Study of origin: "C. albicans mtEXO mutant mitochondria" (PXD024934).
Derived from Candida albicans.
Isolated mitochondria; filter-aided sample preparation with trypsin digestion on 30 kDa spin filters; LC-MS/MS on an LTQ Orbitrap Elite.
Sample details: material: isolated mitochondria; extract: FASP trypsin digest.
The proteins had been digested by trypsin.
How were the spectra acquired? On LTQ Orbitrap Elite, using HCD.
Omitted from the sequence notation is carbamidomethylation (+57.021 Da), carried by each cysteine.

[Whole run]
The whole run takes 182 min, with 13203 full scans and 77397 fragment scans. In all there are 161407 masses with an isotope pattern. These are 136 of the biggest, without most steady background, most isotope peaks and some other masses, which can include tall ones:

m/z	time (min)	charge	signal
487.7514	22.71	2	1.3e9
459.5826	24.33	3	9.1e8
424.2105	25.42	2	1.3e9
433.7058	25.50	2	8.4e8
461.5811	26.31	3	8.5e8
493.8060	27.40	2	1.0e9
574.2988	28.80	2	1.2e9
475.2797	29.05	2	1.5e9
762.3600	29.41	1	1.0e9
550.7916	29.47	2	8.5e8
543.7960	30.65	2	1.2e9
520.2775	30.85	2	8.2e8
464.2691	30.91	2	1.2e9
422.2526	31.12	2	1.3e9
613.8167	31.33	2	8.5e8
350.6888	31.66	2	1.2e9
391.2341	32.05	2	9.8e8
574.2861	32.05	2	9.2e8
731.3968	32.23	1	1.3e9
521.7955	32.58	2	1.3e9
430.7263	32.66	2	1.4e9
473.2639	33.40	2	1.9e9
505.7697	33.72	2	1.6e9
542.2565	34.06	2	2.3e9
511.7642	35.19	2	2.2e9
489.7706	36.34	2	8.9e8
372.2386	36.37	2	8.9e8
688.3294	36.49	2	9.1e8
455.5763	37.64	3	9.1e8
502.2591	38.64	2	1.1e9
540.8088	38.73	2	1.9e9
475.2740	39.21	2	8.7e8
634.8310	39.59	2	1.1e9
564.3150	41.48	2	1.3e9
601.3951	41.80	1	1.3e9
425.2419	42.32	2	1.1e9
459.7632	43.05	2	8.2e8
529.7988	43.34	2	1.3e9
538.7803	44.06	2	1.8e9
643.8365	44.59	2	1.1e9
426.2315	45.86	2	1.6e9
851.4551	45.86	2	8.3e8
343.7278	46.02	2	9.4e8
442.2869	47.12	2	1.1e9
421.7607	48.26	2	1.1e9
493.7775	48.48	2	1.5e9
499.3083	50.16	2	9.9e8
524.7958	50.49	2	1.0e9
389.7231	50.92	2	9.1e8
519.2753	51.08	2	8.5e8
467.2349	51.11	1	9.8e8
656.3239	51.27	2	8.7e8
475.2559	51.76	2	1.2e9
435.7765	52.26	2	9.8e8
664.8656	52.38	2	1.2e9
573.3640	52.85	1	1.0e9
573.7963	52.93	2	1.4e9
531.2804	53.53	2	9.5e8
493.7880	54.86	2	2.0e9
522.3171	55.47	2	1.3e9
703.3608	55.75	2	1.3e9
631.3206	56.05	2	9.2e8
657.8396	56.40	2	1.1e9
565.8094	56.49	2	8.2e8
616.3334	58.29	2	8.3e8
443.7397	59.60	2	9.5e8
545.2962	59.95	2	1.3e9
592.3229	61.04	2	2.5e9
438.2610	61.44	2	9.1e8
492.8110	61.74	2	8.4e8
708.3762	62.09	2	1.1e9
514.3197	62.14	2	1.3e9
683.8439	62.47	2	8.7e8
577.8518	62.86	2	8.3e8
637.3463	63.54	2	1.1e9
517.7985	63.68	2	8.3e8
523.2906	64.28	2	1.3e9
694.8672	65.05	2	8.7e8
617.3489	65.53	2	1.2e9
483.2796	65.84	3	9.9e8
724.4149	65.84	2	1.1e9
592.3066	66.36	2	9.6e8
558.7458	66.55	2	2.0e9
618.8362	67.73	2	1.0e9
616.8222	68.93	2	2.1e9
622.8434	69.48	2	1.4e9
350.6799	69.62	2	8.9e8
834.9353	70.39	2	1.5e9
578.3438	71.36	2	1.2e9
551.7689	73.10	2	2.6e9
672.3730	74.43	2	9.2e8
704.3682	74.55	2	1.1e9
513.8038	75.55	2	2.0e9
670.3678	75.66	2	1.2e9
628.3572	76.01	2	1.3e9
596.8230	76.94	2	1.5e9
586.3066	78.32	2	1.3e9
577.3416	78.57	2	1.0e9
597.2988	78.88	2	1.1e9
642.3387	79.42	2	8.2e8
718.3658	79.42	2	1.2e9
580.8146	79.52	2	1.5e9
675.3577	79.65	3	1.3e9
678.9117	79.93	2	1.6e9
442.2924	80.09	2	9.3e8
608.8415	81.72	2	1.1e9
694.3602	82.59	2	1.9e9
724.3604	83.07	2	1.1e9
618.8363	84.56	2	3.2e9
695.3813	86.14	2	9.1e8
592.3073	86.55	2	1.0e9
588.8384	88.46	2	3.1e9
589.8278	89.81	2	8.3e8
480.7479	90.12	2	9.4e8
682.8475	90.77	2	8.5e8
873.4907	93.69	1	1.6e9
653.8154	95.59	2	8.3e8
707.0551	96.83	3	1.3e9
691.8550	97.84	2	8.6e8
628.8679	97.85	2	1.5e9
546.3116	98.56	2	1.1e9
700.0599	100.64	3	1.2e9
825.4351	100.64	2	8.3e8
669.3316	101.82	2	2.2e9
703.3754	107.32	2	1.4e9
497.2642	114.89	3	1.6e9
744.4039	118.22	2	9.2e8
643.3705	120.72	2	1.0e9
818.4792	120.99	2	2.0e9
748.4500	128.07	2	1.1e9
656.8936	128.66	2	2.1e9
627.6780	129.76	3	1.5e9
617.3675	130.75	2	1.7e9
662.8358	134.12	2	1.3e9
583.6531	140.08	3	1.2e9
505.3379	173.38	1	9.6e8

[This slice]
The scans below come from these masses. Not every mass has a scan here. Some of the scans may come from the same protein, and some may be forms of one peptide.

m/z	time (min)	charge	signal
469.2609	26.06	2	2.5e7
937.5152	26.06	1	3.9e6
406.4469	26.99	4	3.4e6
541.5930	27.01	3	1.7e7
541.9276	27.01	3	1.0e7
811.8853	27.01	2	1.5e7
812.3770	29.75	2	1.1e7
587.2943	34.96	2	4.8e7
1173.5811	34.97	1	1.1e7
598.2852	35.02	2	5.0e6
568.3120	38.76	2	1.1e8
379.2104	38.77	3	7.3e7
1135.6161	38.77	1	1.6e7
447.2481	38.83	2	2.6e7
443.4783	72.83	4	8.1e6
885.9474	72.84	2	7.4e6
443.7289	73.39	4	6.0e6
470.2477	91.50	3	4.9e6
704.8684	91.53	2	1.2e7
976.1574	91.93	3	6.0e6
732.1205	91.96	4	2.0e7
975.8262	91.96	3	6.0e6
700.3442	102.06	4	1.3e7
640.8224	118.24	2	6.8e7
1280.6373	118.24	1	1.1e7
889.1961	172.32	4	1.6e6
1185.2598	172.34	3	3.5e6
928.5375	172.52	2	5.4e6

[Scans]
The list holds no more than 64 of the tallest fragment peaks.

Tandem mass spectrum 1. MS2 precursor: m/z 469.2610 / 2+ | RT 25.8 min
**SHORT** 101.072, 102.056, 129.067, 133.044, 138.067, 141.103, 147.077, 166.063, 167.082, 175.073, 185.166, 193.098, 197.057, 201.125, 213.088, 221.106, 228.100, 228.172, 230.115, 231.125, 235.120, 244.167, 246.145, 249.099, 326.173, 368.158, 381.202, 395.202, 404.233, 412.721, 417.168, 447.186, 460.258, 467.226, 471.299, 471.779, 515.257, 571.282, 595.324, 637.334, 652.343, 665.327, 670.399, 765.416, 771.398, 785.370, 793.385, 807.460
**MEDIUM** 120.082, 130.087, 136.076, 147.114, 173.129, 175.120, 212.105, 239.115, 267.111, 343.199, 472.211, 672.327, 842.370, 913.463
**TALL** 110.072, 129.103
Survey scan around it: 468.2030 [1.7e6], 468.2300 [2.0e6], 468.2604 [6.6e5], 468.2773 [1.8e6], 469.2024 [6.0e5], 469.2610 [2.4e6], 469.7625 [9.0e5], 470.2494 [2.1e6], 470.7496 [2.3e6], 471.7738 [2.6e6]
Fragment annotation: 246.15 is y2 +NI | 343.20 is y3 +P | 471.30 is y4 +K | 267.11 is b2 +HE | 368.16 is b3 +T | 467.23 is b4 +V | 595.32 is b5 +K | 326.17 is y3-NH3 | 249.10 is b2-H2O | 395.20 is b7-NH3^2 | 239.12 is a2 | 460.26 is prec-H2O^2 | 102.06 is E immonium | 110.07 is H immonium
Putative IDs:
- HETVKPNI	99%
Protein: glutathione transferase (GTT11, A0A1D8PJR2)

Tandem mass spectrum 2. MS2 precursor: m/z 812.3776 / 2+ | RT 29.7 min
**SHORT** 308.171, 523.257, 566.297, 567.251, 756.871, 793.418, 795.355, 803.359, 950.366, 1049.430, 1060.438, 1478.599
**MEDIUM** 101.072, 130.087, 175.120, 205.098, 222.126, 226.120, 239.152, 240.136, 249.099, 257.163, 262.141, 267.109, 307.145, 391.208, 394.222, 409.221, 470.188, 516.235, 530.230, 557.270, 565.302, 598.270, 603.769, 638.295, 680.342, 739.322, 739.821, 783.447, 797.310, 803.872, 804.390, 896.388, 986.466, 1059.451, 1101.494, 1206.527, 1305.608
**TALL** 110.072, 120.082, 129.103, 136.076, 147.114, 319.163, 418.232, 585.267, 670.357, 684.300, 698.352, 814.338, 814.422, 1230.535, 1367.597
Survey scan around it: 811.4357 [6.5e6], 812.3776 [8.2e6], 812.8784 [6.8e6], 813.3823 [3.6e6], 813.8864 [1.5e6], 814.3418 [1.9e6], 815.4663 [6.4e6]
Fragment annotation: 147.11 is y1 +K | 262.14 is y2 +D | 319.16 is y3 +G | 418.23 is y4 +V | 565.30 is y5 +F | 986.47 is y9 | 1101.49 is y10 +N(+0.98) | 1230.54 is y11 +E | 1367.60 is y12 +H | 684.30 is y12^2 | 257.16 is b2 +KQ | 394.22 is b3 +H | 638.30 is b5 +EN(+0.98) | 896.39 is b8 +GSN | 1059.45 is b9 +Y | 530.23 is b9^2 | 1206.53 is b10 +F | 603.77 is b10^2 | 1305.61 is b11 +V | 739.32 is b13^2 +GD | 129.10 is y1-H2O | 130.09 is y1-NH3 | 739.82 is y13-NH3^2 | 239.15 is b2-H2O | 240.14 is b2-NH3 | 803.87 is prec-NH3^2 | 249.10 is HE-H2O internal | 267.11 is HE internal | 101.07 is Q immonium | 110.07 is H immonium | 120.08 is F immonium | 136.08 is Y immonium
Putative IDs:
- KQHEN(+0.98)GSNYFVGDK	99%
Protein: glutathione transferase (GTT11, A0A1D8PJR2)

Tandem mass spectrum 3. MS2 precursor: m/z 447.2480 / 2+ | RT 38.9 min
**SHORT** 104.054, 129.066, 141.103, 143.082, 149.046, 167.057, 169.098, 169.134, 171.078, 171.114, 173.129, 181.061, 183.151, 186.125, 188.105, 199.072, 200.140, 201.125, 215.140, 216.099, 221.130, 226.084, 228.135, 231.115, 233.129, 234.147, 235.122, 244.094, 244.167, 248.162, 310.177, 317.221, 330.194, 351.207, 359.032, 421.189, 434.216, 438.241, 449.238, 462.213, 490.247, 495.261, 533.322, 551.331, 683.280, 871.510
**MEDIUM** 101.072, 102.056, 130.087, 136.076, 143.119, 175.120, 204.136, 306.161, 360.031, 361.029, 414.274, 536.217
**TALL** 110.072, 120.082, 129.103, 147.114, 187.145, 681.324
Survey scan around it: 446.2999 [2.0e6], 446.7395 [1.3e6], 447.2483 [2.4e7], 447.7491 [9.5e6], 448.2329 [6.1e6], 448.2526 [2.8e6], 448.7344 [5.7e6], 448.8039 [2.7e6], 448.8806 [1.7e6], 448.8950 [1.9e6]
Fragment annotation: 147.11 is y1 +K | 204.14 is y2 +G | 317.22 is y3 +L | 414.27 is y4 +P | 551.33 is y5 +H | 244.09 is b2 +EN | 129.10 is y1-H2O | 130.09 is y1-NH3 | 186.13 is y2-H2O | 226.08 is b2-H2O | 462.21 is b4-H2O | 102.06 is a1 | 216.10 is a2 | 438.24 is prec-H2O^2 | 110.07 is H immonium
Putative IDs:
- ENVHPLGK	99%
Protein: glutathione transferase (GTT11, A0A1D8PJR2)

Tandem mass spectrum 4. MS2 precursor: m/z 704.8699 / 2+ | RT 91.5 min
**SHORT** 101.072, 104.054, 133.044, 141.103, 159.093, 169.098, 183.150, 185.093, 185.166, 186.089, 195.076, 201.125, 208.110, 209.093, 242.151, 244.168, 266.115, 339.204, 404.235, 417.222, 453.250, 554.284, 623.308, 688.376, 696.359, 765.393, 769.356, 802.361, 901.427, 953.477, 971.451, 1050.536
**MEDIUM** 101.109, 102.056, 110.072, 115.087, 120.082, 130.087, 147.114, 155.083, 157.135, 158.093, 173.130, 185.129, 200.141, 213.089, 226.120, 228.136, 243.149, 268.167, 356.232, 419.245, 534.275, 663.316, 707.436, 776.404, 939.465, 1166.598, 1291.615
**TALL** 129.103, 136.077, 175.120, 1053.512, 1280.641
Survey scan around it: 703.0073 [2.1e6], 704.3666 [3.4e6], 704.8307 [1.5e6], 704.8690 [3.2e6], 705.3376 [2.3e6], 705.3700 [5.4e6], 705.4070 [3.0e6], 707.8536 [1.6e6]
Fragment annotation: 175.12 is y1 +R | 419.25 is y3 +IM | 534.28 is y4 +D | 663.32 is y5 +E | 776.40 is y6 +L | 939.47 is y7 +Y | 1053.51 is y8 +N | 1166.60 is y9 +L | 1280.64 is y10 +N | 243.15 is b2 +KN | 356.23 is b3 +L | 158.09 is y1-NH3 | 226.12 is b2-NH3 | 339.20 is b3-NH3 | 453.25 is b4-NH3 | 101.11 is a1 | 696.36 is prec-NH3^2 | 102.06 is E immonium | 104.05 is M immonium | 136.08 is Y immonium
Putative IDs:
- KNLNYLEDIMR	99%
Protein: glutathione transferase (GTT11, A0A1D8PJR2)

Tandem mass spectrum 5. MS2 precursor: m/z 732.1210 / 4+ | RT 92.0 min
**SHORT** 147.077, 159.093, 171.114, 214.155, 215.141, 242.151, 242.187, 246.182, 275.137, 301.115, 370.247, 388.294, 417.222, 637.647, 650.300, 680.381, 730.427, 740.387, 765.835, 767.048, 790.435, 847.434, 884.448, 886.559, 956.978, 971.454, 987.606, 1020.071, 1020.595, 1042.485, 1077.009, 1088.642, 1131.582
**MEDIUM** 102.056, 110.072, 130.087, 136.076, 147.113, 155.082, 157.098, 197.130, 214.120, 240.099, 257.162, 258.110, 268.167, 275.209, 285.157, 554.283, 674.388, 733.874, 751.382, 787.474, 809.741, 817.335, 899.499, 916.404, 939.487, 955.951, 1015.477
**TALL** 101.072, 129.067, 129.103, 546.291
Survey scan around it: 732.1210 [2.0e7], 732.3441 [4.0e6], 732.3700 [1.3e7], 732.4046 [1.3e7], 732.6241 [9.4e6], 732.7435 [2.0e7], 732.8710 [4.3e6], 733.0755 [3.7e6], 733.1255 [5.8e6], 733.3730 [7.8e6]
Fragment annotation: 147.11 is y1 +K | 275.21 is y2 +K | 388.29 is y3 +I | 1131.58 is y9 | 767.05 is y19^3 | 809.74 is y21^3 +GA | 847.43 is y22^3 +L | 129.07 is b2 +GA | 258.11 is b3 +E | 129.10 is y1-H2O | 130.09 is y1-NH3 | 240.10 is b3-H2O | 101.07 is a2 | 242.15 is LGA internal | 301.12 is GAGD internal | 102.06 is E immonium | 110.07 is H immonium | 136.08 is Y immonium | 159.09 is W immonium
Putative IDs:
- GAEQLGAGDVEKEYPHLNQWAEDIKK	90%
Protein: glutathione transferase (GTT11, A0A1D8PJR2)

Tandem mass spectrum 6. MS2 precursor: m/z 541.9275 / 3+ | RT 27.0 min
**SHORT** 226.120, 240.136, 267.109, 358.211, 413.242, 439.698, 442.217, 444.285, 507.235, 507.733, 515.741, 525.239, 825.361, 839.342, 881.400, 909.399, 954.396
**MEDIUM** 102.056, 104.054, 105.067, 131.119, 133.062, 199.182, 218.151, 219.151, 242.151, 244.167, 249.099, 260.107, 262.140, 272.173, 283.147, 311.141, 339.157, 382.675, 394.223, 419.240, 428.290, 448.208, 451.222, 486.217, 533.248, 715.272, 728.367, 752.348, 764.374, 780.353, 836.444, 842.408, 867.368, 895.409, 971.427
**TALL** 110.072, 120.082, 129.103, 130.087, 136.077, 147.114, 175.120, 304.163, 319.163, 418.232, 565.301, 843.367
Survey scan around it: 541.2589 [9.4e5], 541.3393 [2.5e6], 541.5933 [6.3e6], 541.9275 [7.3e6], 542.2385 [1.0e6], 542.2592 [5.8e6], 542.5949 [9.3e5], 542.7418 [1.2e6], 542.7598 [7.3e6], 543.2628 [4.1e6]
Fragment annotation: 147.11 is y1 +K | 262.14 is y2 +D | 319.16 is y3 +G | 418.23 is y4 +V | 565.30 is y5 +F | 728.37 is y6 +Y | 842.41 is y7 +N | 394.22 is b3 +KQH | 895.41 is b8 | 448.21 is b8^2 | 129.10 is y1-H2O | 130.09 is y1-NH3 | 240.14 is b2-NH3 | 339.16 is b6-NH3^2 | 382.68 is b7-NH3^2 | 439.70 is b8-NH3^2 | 249.10 is HE-H2O internal | 267.11 is HE internal | 283.15 is YF-CO internal | 311.14 is YF internal | 102.06 is E immonium | 110.07 is H immonium | 120.08 is F immonium | 136.08 is Y immonium
Putative IDs:
- KQHENGSNYFVGDK picked at isotope +1	99%
Protein: glutathione transferase (GTT11, A0A1D8PJR2)

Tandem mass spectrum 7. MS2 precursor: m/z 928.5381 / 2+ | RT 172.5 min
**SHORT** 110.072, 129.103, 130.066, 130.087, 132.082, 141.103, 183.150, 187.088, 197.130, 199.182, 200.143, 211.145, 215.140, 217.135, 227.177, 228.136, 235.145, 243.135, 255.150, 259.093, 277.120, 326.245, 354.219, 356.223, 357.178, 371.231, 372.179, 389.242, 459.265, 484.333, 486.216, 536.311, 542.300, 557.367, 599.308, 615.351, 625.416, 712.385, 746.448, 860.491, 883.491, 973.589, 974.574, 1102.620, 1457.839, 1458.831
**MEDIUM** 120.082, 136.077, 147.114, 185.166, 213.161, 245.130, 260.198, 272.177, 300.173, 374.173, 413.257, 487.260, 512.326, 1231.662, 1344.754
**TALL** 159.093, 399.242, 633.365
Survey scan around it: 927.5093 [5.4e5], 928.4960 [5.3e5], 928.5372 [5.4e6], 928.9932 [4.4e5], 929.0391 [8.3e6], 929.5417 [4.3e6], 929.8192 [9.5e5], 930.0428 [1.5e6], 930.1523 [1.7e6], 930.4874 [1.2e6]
Fragment annotation: 147.11 is y1 +K | 260.20 is y2 +L | 389.24 is y3 +E | 536.31 is y4 +F | 633.37 is y5 +P | 746.45 is y6 +I | 860.49 is y7 +N | 1102.62 is y9 +EL | 1231.66 is y10 +E | 1344.75 is y11 +L | 1457.84 is y12 +L | 213.16 is b2 +VI | 399.24 is b3 +W | 512.33 is b4 +L | 625.42 is b5 +L | 883.49 is b7 +EE | 129.10 is y1-H2O | 130.09 is y1-NH3 | 371.23 is y3-H2O | 615.35 is y5-H2O | 185.17 is a2 | 484.33 is a4 | 183.15 is IP-CO internal | 199.18 is LL-CO internal | 211.15 is IP internal | 215.14 is LE-CO internal | 217.14 is PF-CO internal | 227.18 is LL internal | 228.14 is LN internal | 243.14 is LE internal | 245.13 is PF internal | 259.09 is EE internal | 272.18 is IW-CO internal | 277.12 is FE internal | 300.17 is IW internal | 356.22 is LLE internal | 357.18 is ELN internal | 372.18 is LEE internal | 374.17 is PFE internal | 413.26 is IWL internal | 487.26 is IPFE internal | 542.30 is WLLE internal | 120.08 is F immonium | 159.09 is W immonium | 1458.83 is y12 iso1
Putative IDs:
- VIWLLEELNIPFELK	99%
Protein: glutathione transferase (GTT11, A0A1D8PJR2)

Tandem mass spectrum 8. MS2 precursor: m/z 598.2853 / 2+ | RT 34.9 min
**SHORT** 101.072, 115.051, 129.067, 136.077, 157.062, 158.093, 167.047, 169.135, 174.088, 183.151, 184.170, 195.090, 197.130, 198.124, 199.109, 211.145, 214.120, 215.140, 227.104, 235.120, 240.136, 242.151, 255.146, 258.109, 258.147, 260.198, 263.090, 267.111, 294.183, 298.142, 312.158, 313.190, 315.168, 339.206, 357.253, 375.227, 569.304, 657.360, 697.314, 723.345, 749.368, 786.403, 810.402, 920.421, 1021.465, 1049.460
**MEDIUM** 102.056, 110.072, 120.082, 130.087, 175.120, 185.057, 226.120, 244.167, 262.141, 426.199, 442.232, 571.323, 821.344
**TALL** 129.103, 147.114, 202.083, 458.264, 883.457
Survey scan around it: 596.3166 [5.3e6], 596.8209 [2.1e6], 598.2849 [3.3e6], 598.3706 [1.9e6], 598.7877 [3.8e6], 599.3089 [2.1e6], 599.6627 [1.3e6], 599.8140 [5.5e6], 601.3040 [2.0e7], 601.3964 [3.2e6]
Compared with scan 5, this peptide measures about 1729.90 Da lighter. Recurring here: scan 5's b2, b3 and y1.
Fragment annotation: 147.11 is y1 +K | 375.23 is y3 +VE | 697.31 is y7 | 810.40 is y8 +L | 129.07 is b2 +GA | 258.11 is b3 +E | 821.34 is b9 | 920.42 is b10 +V | 1049.46 is b11 +E | 129.10 is y1-H2O | 130.09 is y1-NH3 | 258.15 is y2-H2O | 101.07 is a2 | 1021.47 is a11 | 102.06 is E immonium
Putative IDs:
- GAEQLGAGDVEK + a sodium ion in place of a proton (+21.982 Da) (site open)	90%
Protein: glutathione transferase (GTT11, A0A1D8PJR2)

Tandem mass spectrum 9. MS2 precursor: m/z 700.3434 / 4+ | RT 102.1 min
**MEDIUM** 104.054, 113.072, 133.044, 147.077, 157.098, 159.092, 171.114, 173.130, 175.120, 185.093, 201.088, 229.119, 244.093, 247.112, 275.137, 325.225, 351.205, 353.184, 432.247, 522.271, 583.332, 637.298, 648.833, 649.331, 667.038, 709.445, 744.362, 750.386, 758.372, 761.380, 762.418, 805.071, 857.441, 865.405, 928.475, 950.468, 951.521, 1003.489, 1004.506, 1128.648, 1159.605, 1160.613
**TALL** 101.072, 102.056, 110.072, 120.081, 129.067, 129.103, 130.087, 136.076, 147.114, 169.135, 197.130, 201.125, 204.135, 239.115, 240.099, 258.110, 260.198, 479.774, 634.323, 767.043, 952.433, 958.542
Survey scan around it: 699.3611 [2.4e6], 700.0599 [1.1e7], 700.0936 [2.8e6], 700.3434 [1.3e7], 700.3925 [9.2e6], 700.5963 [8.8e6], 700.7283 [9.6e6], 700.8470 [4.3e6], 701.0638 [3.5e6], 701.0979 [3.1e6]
Fragment annotation: 147.11 is y1 +K | 260.20 is y2 +I | 761.38 is y6 | 1003.49 is y8 +NQ | 950.47 is y15^2 | 767.04 is y20^3 | 129.07 is b2 +GA | 258.11 is b3 +E | 129.10 is y1-H2O | 130.09 is y1-NH3 | 744.36 is y6-NH3 | 240.10 is b3-H2O | 101.07 is a2 | 244.09 is AGD internal | 102.06 is E immonium | 110.07 is H immonium | 136.08 is Y immonium | 159.09 is W immonium
Putative IDs:
- GAEQLGAGDVEKEYPHLNQWAEDIK picked at isotope +1	80%
- GAEQ(+0.98)LGAGDVEKEYPHLNQWAEDIK	5%
Either deamidation, or the instrument picked a heavier isotope.
Protein: glutathione transferase (GTT11, A0A1D8PJR2)

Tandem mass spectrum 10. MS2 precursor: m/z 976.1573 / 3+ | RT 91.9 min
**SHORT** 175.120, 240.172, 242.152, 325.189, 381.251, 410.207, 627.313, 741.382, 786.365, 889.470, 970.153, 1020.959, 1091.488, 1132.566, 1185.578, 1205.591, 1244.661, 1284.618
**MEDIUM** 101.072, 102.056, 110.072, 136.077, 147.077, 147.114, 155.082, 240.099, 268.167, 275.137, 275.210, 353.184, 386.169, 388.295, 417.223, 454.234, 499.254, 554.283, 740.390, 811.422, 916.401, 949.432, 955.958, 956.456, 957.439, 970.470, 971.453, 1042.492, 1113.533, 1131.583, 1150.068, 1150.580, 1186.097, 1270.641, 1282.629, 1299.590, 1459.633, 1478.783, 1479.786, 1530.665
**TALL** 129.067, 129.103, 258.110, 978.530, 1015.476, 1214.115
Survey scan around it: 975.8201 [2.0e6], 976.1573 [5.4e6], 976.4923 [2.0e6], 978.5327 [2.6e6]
Fragment annotation: 147.11 is y1 +K | 275.21 is y2 +K | 388.30 is y3 +I | 1131.58 is y9 | 1244.66 is y10 +L | 1478.78 is y12 +PH | 1150.07 is y19^2 | 1214.12 is y21^2 +GA | 1270.64 is y22^2 +L | 129.07 is b2 +GA | 258.11 is b3 +E | 386.17 is b4 +Q | 499.25 is b5 +L | 627.31 is b7 +GA | 1284.62 is b13 | 129.10 is y1-H2O | 1205.59 is y21-NH3^2 | 240.10 is b3-H2O | 101.07 is a2 | 970.15 is prec-NH3^3 | 242.15 is LGA internal | 102.06 is E immonium | 110.07 is H immonium | 136.08 is Y immonium | 1479.79 is y12 iso1
Putative IDs:
- GAEQLGAGDVEKEYPHLNQWAEDIKK picked at isotope +1	99%
Protein: glutathione transferase (GTT11, A0A1D8PJR2)

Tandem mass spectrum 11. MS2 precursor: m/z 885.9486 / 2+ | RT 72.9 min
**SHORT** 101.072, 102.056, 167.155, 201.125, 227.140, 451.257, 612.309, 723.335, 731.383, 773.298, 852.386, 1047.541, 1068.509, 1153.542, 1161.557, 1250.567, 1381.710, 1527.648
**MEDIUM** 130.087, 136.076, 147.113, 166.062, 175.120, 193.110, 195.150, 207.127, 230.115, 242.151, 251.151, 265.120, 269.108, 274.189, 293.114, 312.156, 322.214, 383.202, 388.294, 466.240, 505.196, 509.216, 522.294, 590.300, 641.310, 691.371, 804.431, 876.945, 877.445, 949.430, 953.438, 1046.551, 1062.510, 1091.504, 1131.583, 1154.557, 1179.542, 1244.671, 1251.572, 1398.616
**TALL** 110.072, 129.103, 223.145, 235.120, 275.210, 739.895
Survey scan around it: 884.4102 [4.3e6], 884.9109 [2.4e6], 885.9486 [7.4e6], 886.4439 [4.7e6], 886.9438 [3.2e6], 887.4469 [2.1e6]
Against scan 5, this peptide measures about 1154.57 Da lighter. Shared peaks include scan 5's y1, y2, y3 and y9.
Fragment annotation: 147.11 is y1 +K | 275.21 is y2 +K | 388.29 is y3 +I | 1131.58 is y9 | 1244.67 is y10 +L | 691.37 is y11^2 +H | 739.90 is y12^2 +P | 293.11 is b2 +EY | 1068.51 is b8 | 129.10 is y1-H2O | 130.09 is y1-NH3 | 731.38 is y12-NH3^2 | 509.22 is b4-H2O | 1250.57 is b10-H2O | 102.06 is a1 | 265.12 is a2 | 876.95 is prec-H2O^2 | 877.45 is prec-NH3^2 | 101.07 is Q immonium | 110.07 is H immonium | 136.08 is Y immonium | 1251.57 is b10-H2O iso1
Putative IDs:
- EYPHLNQWAEDIKK	99%
Protein: glutathione transferase (GTT11, A0A1D8PJR2)

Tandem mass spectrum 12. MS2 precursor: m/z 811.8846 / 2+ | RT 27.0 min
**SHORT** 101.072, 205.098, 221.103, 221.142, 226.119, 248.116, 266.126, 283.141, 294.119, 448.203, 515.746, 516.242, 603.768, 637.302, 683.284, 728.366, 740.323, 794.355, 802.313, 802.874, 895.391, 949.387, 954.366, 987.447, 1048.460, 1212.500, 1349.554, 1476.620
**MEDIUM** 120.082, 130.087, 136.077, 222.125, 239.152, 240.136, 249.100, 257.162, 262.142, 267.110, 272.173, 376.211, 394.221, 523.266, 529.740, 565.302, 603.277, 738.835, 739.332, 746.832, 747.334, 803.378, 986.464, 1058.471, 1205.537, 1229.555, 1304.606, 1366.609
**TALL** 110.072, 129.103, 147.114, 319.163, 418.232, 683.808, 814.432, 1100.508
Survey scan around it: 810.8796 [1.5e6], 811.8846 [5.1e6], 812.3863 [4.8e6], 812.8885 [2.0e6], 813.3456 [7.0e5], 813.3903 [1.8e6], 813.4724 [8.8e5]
Against scan 2, the neutral mass is about 0.99 Da lighter. The peaks in common include scan 2's b2, b3, y1, y2, y3, y4, y5 and y9. Moved by the same mass, divided by the ion's charge: that scan's b9 to 1058.47, b9^2 to 529.74, b10 to 1205.54, b10^2 to 603.28, b11 to 1304.61.
Fragment annotation: 147.11 is y1 +K | 262.14 is y2 +D | 319.16 is y3 +G | 418.23 is y4 +V | 565.30 is y5 +F | 728.37 is y6 +Y | 986.46 is y9 +GSN | 1100.51 is y10 +N | 1229.56 is y11 +E | 1366.61 is y12 +H | 683.81 is y12^2 | 257.16 is b2 +KQ | 394.22 is b3 +H | 523.27 is b4 +E | 448.20 is b8^2 | 1058.47 is b9 +Y | 529.74 is b9^2 | 1205.54 is b10 +F | 603.28 is b10^2 | 1304.61 is b11 +V | 738.84 is b13^2 +GD | 129.10 is y1-H2O | 130.09 is y1-NH3 | 739.33 is y13-NH3^2 | 239.15 is b2-H2O | 240.14 is b2-NH3 | 376.21 is b3-H2O | 802.87 is prec-H2O^2 | 803.38 is prec-NH3^2 | 249.10 is HE-H2O internal | 266.13 is QH internal | 267.11 is HE internal | 101.07 is Q immonium | 110.07 is H immonium | 120.08 is F immonium | 136.08 is Y immonium
Putative IDs:
- KQHENGSNYFVGDK	99%
Protein: glutathione transferase (GTT11, A0A1D8PJR2)

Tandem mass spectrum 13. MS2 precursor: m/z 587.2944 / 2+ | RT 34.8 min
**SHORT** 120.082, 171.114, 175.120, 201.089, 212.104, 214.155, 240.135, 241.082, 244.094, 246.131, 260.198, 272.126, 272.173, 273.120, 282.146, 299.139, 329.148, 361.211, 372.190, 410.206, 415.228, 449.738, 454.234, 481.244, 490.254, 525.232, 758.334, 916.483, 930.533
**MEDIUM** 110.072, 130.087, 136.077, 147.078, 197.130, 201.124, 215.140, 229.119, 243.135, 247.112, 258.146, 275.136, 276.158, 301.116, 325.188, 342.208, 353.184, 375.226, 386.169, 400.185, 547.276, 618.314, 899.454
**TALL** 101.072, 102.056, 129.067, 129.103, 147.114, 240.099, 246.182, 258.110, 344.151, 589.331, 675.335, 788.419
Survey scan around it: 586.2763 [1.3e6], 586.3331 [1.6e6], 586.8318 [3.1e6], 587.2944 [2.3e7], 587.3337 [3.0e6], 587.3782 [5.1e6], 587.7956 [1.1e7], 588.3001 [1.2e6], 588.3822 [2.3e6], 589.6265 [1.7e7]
Relative to scan 8, the neutral mass is about 21.98 Da lighter. Shared peaks include that scan's b2, b3, y1 and y3. Shifted by that mass: scan 8's y7 to 675.34, y8 to 788.42.
Fragment annotation: 147.11 is y1 +K | 276.16 is y2 +E | 375.23 is y3 +V | 490.25 is y4 +D | 547.28 is y5 +G | 618.31 is y6 +A | 675.34 is y7 +G | 788.42 is y8 +L | 916.48 is y9 +Q | 129.07 is b2 +GA | 258.11 is b3 +E | 386.17 is b4 +Q | 129.10 is y1-H2O | 130.09 is y1-NH3 | 258.15 is y2-H2O | 899.45 is y9-NH3 | 449.74 is y9-H2O^2 | 240.10 is b3-H2O | 481.24 is b5-H2O | 101.07 is a2 | 171.11 is LG internal | 201.09 is AE internal | 201.12 is VE-CO internal | 229.12 is VE internal | 244.09 is AGD internal | 272.13 is GDV internal | 301.12 is GAGD internal | 329.15 is AEQ internal | 102.06 is E immonium
Putative IDs:
- GAEQLGAGDVEK	99%
Protein: glutathione transferase (GTT11, A0A1D8PJR2)

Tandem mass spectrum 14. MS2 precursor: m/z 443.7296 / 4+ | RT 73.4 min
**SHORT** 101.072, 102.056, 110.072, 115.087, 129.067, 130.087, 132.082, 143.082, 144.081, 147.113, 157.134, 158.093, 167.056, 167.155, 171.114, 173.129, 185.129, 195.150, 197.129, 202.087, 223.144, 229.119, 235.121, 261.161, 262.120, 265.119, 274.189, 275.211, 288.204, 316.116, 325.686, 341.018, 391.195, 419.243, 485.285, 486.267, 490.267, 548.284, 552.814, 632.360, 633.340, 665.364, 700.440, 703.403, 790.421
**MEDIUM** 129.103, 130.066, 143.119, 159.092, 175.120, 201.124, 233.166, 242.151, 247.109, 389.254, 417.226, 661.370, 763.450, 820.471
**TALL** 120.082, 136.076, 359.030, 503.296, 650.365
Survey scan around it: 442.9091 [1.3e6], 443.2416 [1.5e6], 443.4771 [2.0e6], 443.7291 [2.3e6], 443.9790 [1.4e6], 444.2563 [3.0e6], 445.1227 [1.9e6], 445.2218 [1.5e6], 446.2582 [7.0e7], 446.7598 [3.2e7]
Fragment annotation: 147.11 is y1 +K | 275.21 is y2 +K | 632.36 is y5 +EDI | 703.40 is y6 +A | 129.10 is y1-H2O | 130.09 is y1-NH3 | 102.06 is a1 | 265.12 is a2 | 101.07 is Q immonium | 110.07 is H immonium | 136.08 is Y immonium | 159.09 is W immonium
Putative IDs:
- EYPHLNQWAEDIKK picked at isotope +1	60%
- anything else	40%
Protein: glutathione transferase (GTT11, A0A1D8PJR2), if the peptide is right

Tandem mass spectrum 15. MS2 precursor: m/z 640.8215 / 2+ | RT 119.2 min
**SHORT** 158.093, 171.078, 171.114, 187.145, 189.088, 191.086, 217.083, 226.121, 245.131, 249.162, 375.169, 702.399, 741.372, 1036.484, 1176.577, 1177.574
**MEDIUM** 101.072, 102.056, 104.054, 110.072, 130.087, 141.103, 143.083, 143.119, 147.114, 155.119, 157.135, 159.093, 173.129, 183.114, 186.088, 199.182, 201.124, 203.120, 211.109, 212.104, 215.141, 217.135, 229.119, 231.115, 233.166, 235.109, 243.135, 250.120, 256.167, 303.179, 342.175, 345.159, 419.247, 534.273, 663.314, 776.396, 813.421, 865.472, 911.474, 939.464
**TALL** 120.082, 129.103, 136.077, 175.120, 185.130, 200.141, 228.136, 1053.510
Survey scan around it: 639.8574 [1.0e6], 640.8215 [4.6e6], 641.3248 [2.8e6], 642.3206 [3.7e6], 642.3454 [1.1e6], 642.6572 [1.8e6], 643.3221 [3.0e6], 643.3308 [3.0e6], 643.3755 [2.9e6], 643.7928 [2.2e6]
Against scan 4, this peptide measures about 128.10 Da lighter. The peaks in common include scan 4's y1, y3, y4, y5, y6, y7 and y8. Moved by the same mass: scan 4's b3 to 228.14 (b2 here).
Fragment annotation: 175.12 is y1 +R | 419.25 is y3 +IM | 534.27 is y4 +D | 663.31 is y5 +E | 776.40 is y6 +L | 939.46 is y7 +Y | 1053.51 is y8 +N | 228.14 is b2 +NL | 342.18 is b3 +N | 158.09 is y1-NH3 | 1036.48 is y8-NH3 | 211.11 is b2-NH3 | 200.14 is a2 | 102.06 is E immonium | 104.05 is M immonium | 136.08 is Y immonium
Putative IDs:
- NLNYLEDIMR	99%
Protein: glutathione transferase (GTT11, A0A1D8PJR2)

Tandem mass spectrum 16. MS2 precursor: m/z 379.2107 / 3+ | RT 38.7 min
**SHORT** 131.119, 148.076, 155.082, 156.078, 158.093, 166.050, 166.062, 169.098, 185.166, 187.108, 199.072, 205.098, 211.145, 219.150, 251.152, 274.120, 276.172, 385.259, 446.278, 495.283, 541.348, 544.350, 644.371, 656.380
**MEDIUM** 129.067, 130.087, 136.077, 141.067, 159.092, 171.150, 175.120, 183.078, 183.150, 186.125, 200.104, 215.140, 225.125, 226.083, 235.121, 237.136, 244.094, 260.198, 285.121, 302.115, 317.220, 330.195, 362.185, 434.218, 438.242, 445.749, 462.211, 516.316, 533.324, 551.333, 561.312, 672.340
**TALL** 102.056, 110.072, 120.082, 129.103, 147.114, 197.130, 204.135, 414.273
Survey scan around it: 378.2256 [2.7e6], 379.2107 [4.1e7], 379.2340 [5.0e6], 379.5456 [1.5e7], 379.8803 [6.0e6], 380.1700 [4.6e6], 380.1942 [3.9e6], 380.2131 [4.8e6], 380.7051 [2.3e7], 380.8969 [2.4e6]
Relative to scan 3, the neutral mass is about 242.13 Da heavier. The peaks in common include scan 3's y1, y2, y3, y4 and y5.
Fragment annotation: 147.11 is y1 +K | 204.14 is y2 +G | 317.22 is y3 +L | 414.27 is y4 +P | 551.33 is y5 +H | 276.17 is y5^2 | 129.10 is y1-H2O | 130.09 is y1-NH3 | 186.13 is y2-H2O | 187.11 is y2-NH3 | 438.24 is y8-H2O^2 | 225.13 is b2-H2O | 102.06 is a1 | 215.14 is a2 | 110.07 is H immonium
Putative IDs:
- ELENVHPLGK	99%
Protein: glutathione transferase (GTT11, A0A1D8PJR2)

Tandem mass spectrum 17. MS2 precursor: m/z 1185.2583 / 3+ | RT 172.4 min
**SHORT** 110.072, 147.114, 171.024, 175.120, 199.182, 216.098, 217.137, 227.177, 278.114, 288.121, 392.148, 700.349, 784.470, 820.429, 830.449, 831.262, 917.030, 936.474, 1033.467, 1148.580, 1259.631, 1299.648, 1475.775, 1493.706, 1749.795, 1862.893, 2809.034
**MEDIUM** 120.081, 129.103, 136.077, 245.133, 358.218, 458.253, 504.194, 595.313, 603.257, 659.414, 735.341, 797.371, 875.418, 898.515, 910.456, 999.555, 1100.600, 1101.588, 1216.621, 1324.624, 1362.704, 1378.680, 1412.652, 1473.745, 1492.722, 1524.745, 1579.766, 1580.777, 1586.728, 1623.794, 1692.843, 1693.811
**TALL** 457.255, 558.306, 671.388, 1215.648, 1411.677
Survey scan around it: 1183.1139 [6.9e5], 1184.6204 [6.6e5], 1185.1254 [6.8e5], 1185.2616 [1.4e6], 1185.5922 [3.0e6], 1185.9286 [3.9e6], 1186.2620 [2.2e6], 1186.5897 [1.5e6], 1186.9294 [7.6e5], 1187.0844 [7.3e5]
Fragment annotation: 175.12 is y1 +R | 457.26 is y4 +PAN | 558.31 is y5 +T | 671.39 is y6 +L | 784.47 is y7 +I | 898.52 is y8 +N | 999.56 is y9 +T | 1100.60 is y10 +T | 1215.65 is y11 +D | 1378.68 is y12 +Y | 1492.72 is y13 +N | 1579.77 is y14 +S | 1692.84 is y15 +L | 288.12 is b3 +TGE | 504.19 is b5 +SE | 603.26 is b6 +V | 1324.62 is b13 | 199.18 is IL-CO internal | 216.10 is TN internal | 227.18 is IL internal | 278.11 is NY internal | 110.07 is H immonium | 120.08 is F immonium | 136.08 is Y immonium | 1580.78 is y14 iso1
Putative IDs:
- TGESEVIAETGHIFNYILSNYDTTNILTPANR	99%
Protein: glutathione transferase (GTT11, A0A1D8PJR2)

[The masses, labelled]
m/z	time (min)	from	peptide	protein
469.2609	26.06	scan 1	HETVKPNI	GTT11
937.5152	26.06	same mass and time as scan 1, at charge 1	HETVKPNI	GTT11
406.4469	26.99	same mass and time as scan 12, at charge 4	KQHENGSNYFVGDK	GTT11
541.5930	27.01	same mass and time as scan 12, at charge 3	KQHENGSNYFVGDK	GTT11
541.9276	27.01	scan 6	KQHENGSNYFVGDK picked at isotope +1	GTT11
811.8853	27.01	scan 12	KQHENGSNYFVGDK	GTT11
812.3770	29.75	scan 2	KQHEN(+0.98)GSNYFVGDK	GTT11
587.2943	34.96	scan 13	GAEQLGAGDVEK	GTT11
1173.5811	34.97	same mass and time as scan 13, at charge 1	GAEQLGAGDVEK	GTT11
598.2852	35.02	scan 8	GAEQLGAGDVEK plus a sodium ion in place of a proton (+21.982 Da), site not determined	GTT11
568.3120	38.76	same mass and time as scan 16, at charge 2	ELENVHPLGK	GTT11
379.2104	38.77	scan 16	ELENVHPLGK	GTT11
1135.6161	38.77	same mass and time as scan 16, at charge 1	ELENVHPLGK	GTT11
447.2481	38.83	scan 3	ENVHPLGK	GTT11
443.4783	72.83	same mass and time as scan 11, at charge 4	EYPHLNQWAEDIKK	GTT11
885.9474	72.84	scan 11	EYPHLNQWAEDIKK	GTT11
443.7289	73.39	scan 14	EYPHLNQWAEDIKK picked at isotope +1 (uncertain)	GTT11, if the peptide is right
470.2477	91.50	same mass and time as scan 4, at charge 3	KNLNYLEDIMR	GTT11
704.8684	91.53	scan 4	KNLNYLEDIMR	GTT11
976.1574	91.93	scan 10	GAEQLGAGDVEKEYPHLNQWAEDIKK picked at isotope +1	GTT11
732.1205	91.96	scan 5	GAEQLGAGDVEKEYPHLNQWAEDIKK	GTT11
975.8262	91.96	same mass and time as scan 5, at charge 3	GAEQLGAGDVEKEYPHLNQWAEDIKK	GTT11
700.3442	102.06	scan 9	GAEQLGAGDVEKEYPHLNQWAEDIK picked at isotope +1 (uncertain)	GTT11
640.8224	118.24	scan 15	NLNYLEDIMR	GTT11
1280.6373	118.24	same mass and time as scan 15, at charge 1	NLNYLEDIMR	GTT11
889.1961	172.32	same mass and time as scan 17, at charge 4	TGESEVIAETGHIFNYILSNYDTTNILTPANR	GTT11
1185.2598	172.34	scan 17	TGESEVIAETGHIFNYILSNYDTTNILTPANR	GTT11
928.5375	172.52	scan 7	VIWLLEELNIPFELK	GTT11

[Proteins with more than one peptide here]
- Scans 1, 2, 3, 4, 5, 6, 7, 8, 9, 10, 11, 12, 13, 15, 16 and 17: 12 peptides of glutathione transferase (GTT11, A0A1D8PJR2). These scans cover residues 19-33, 46-55, 66-97, 157-181, 203-228 and 242-249 of its 249 residues. Scan 14 may belong here too.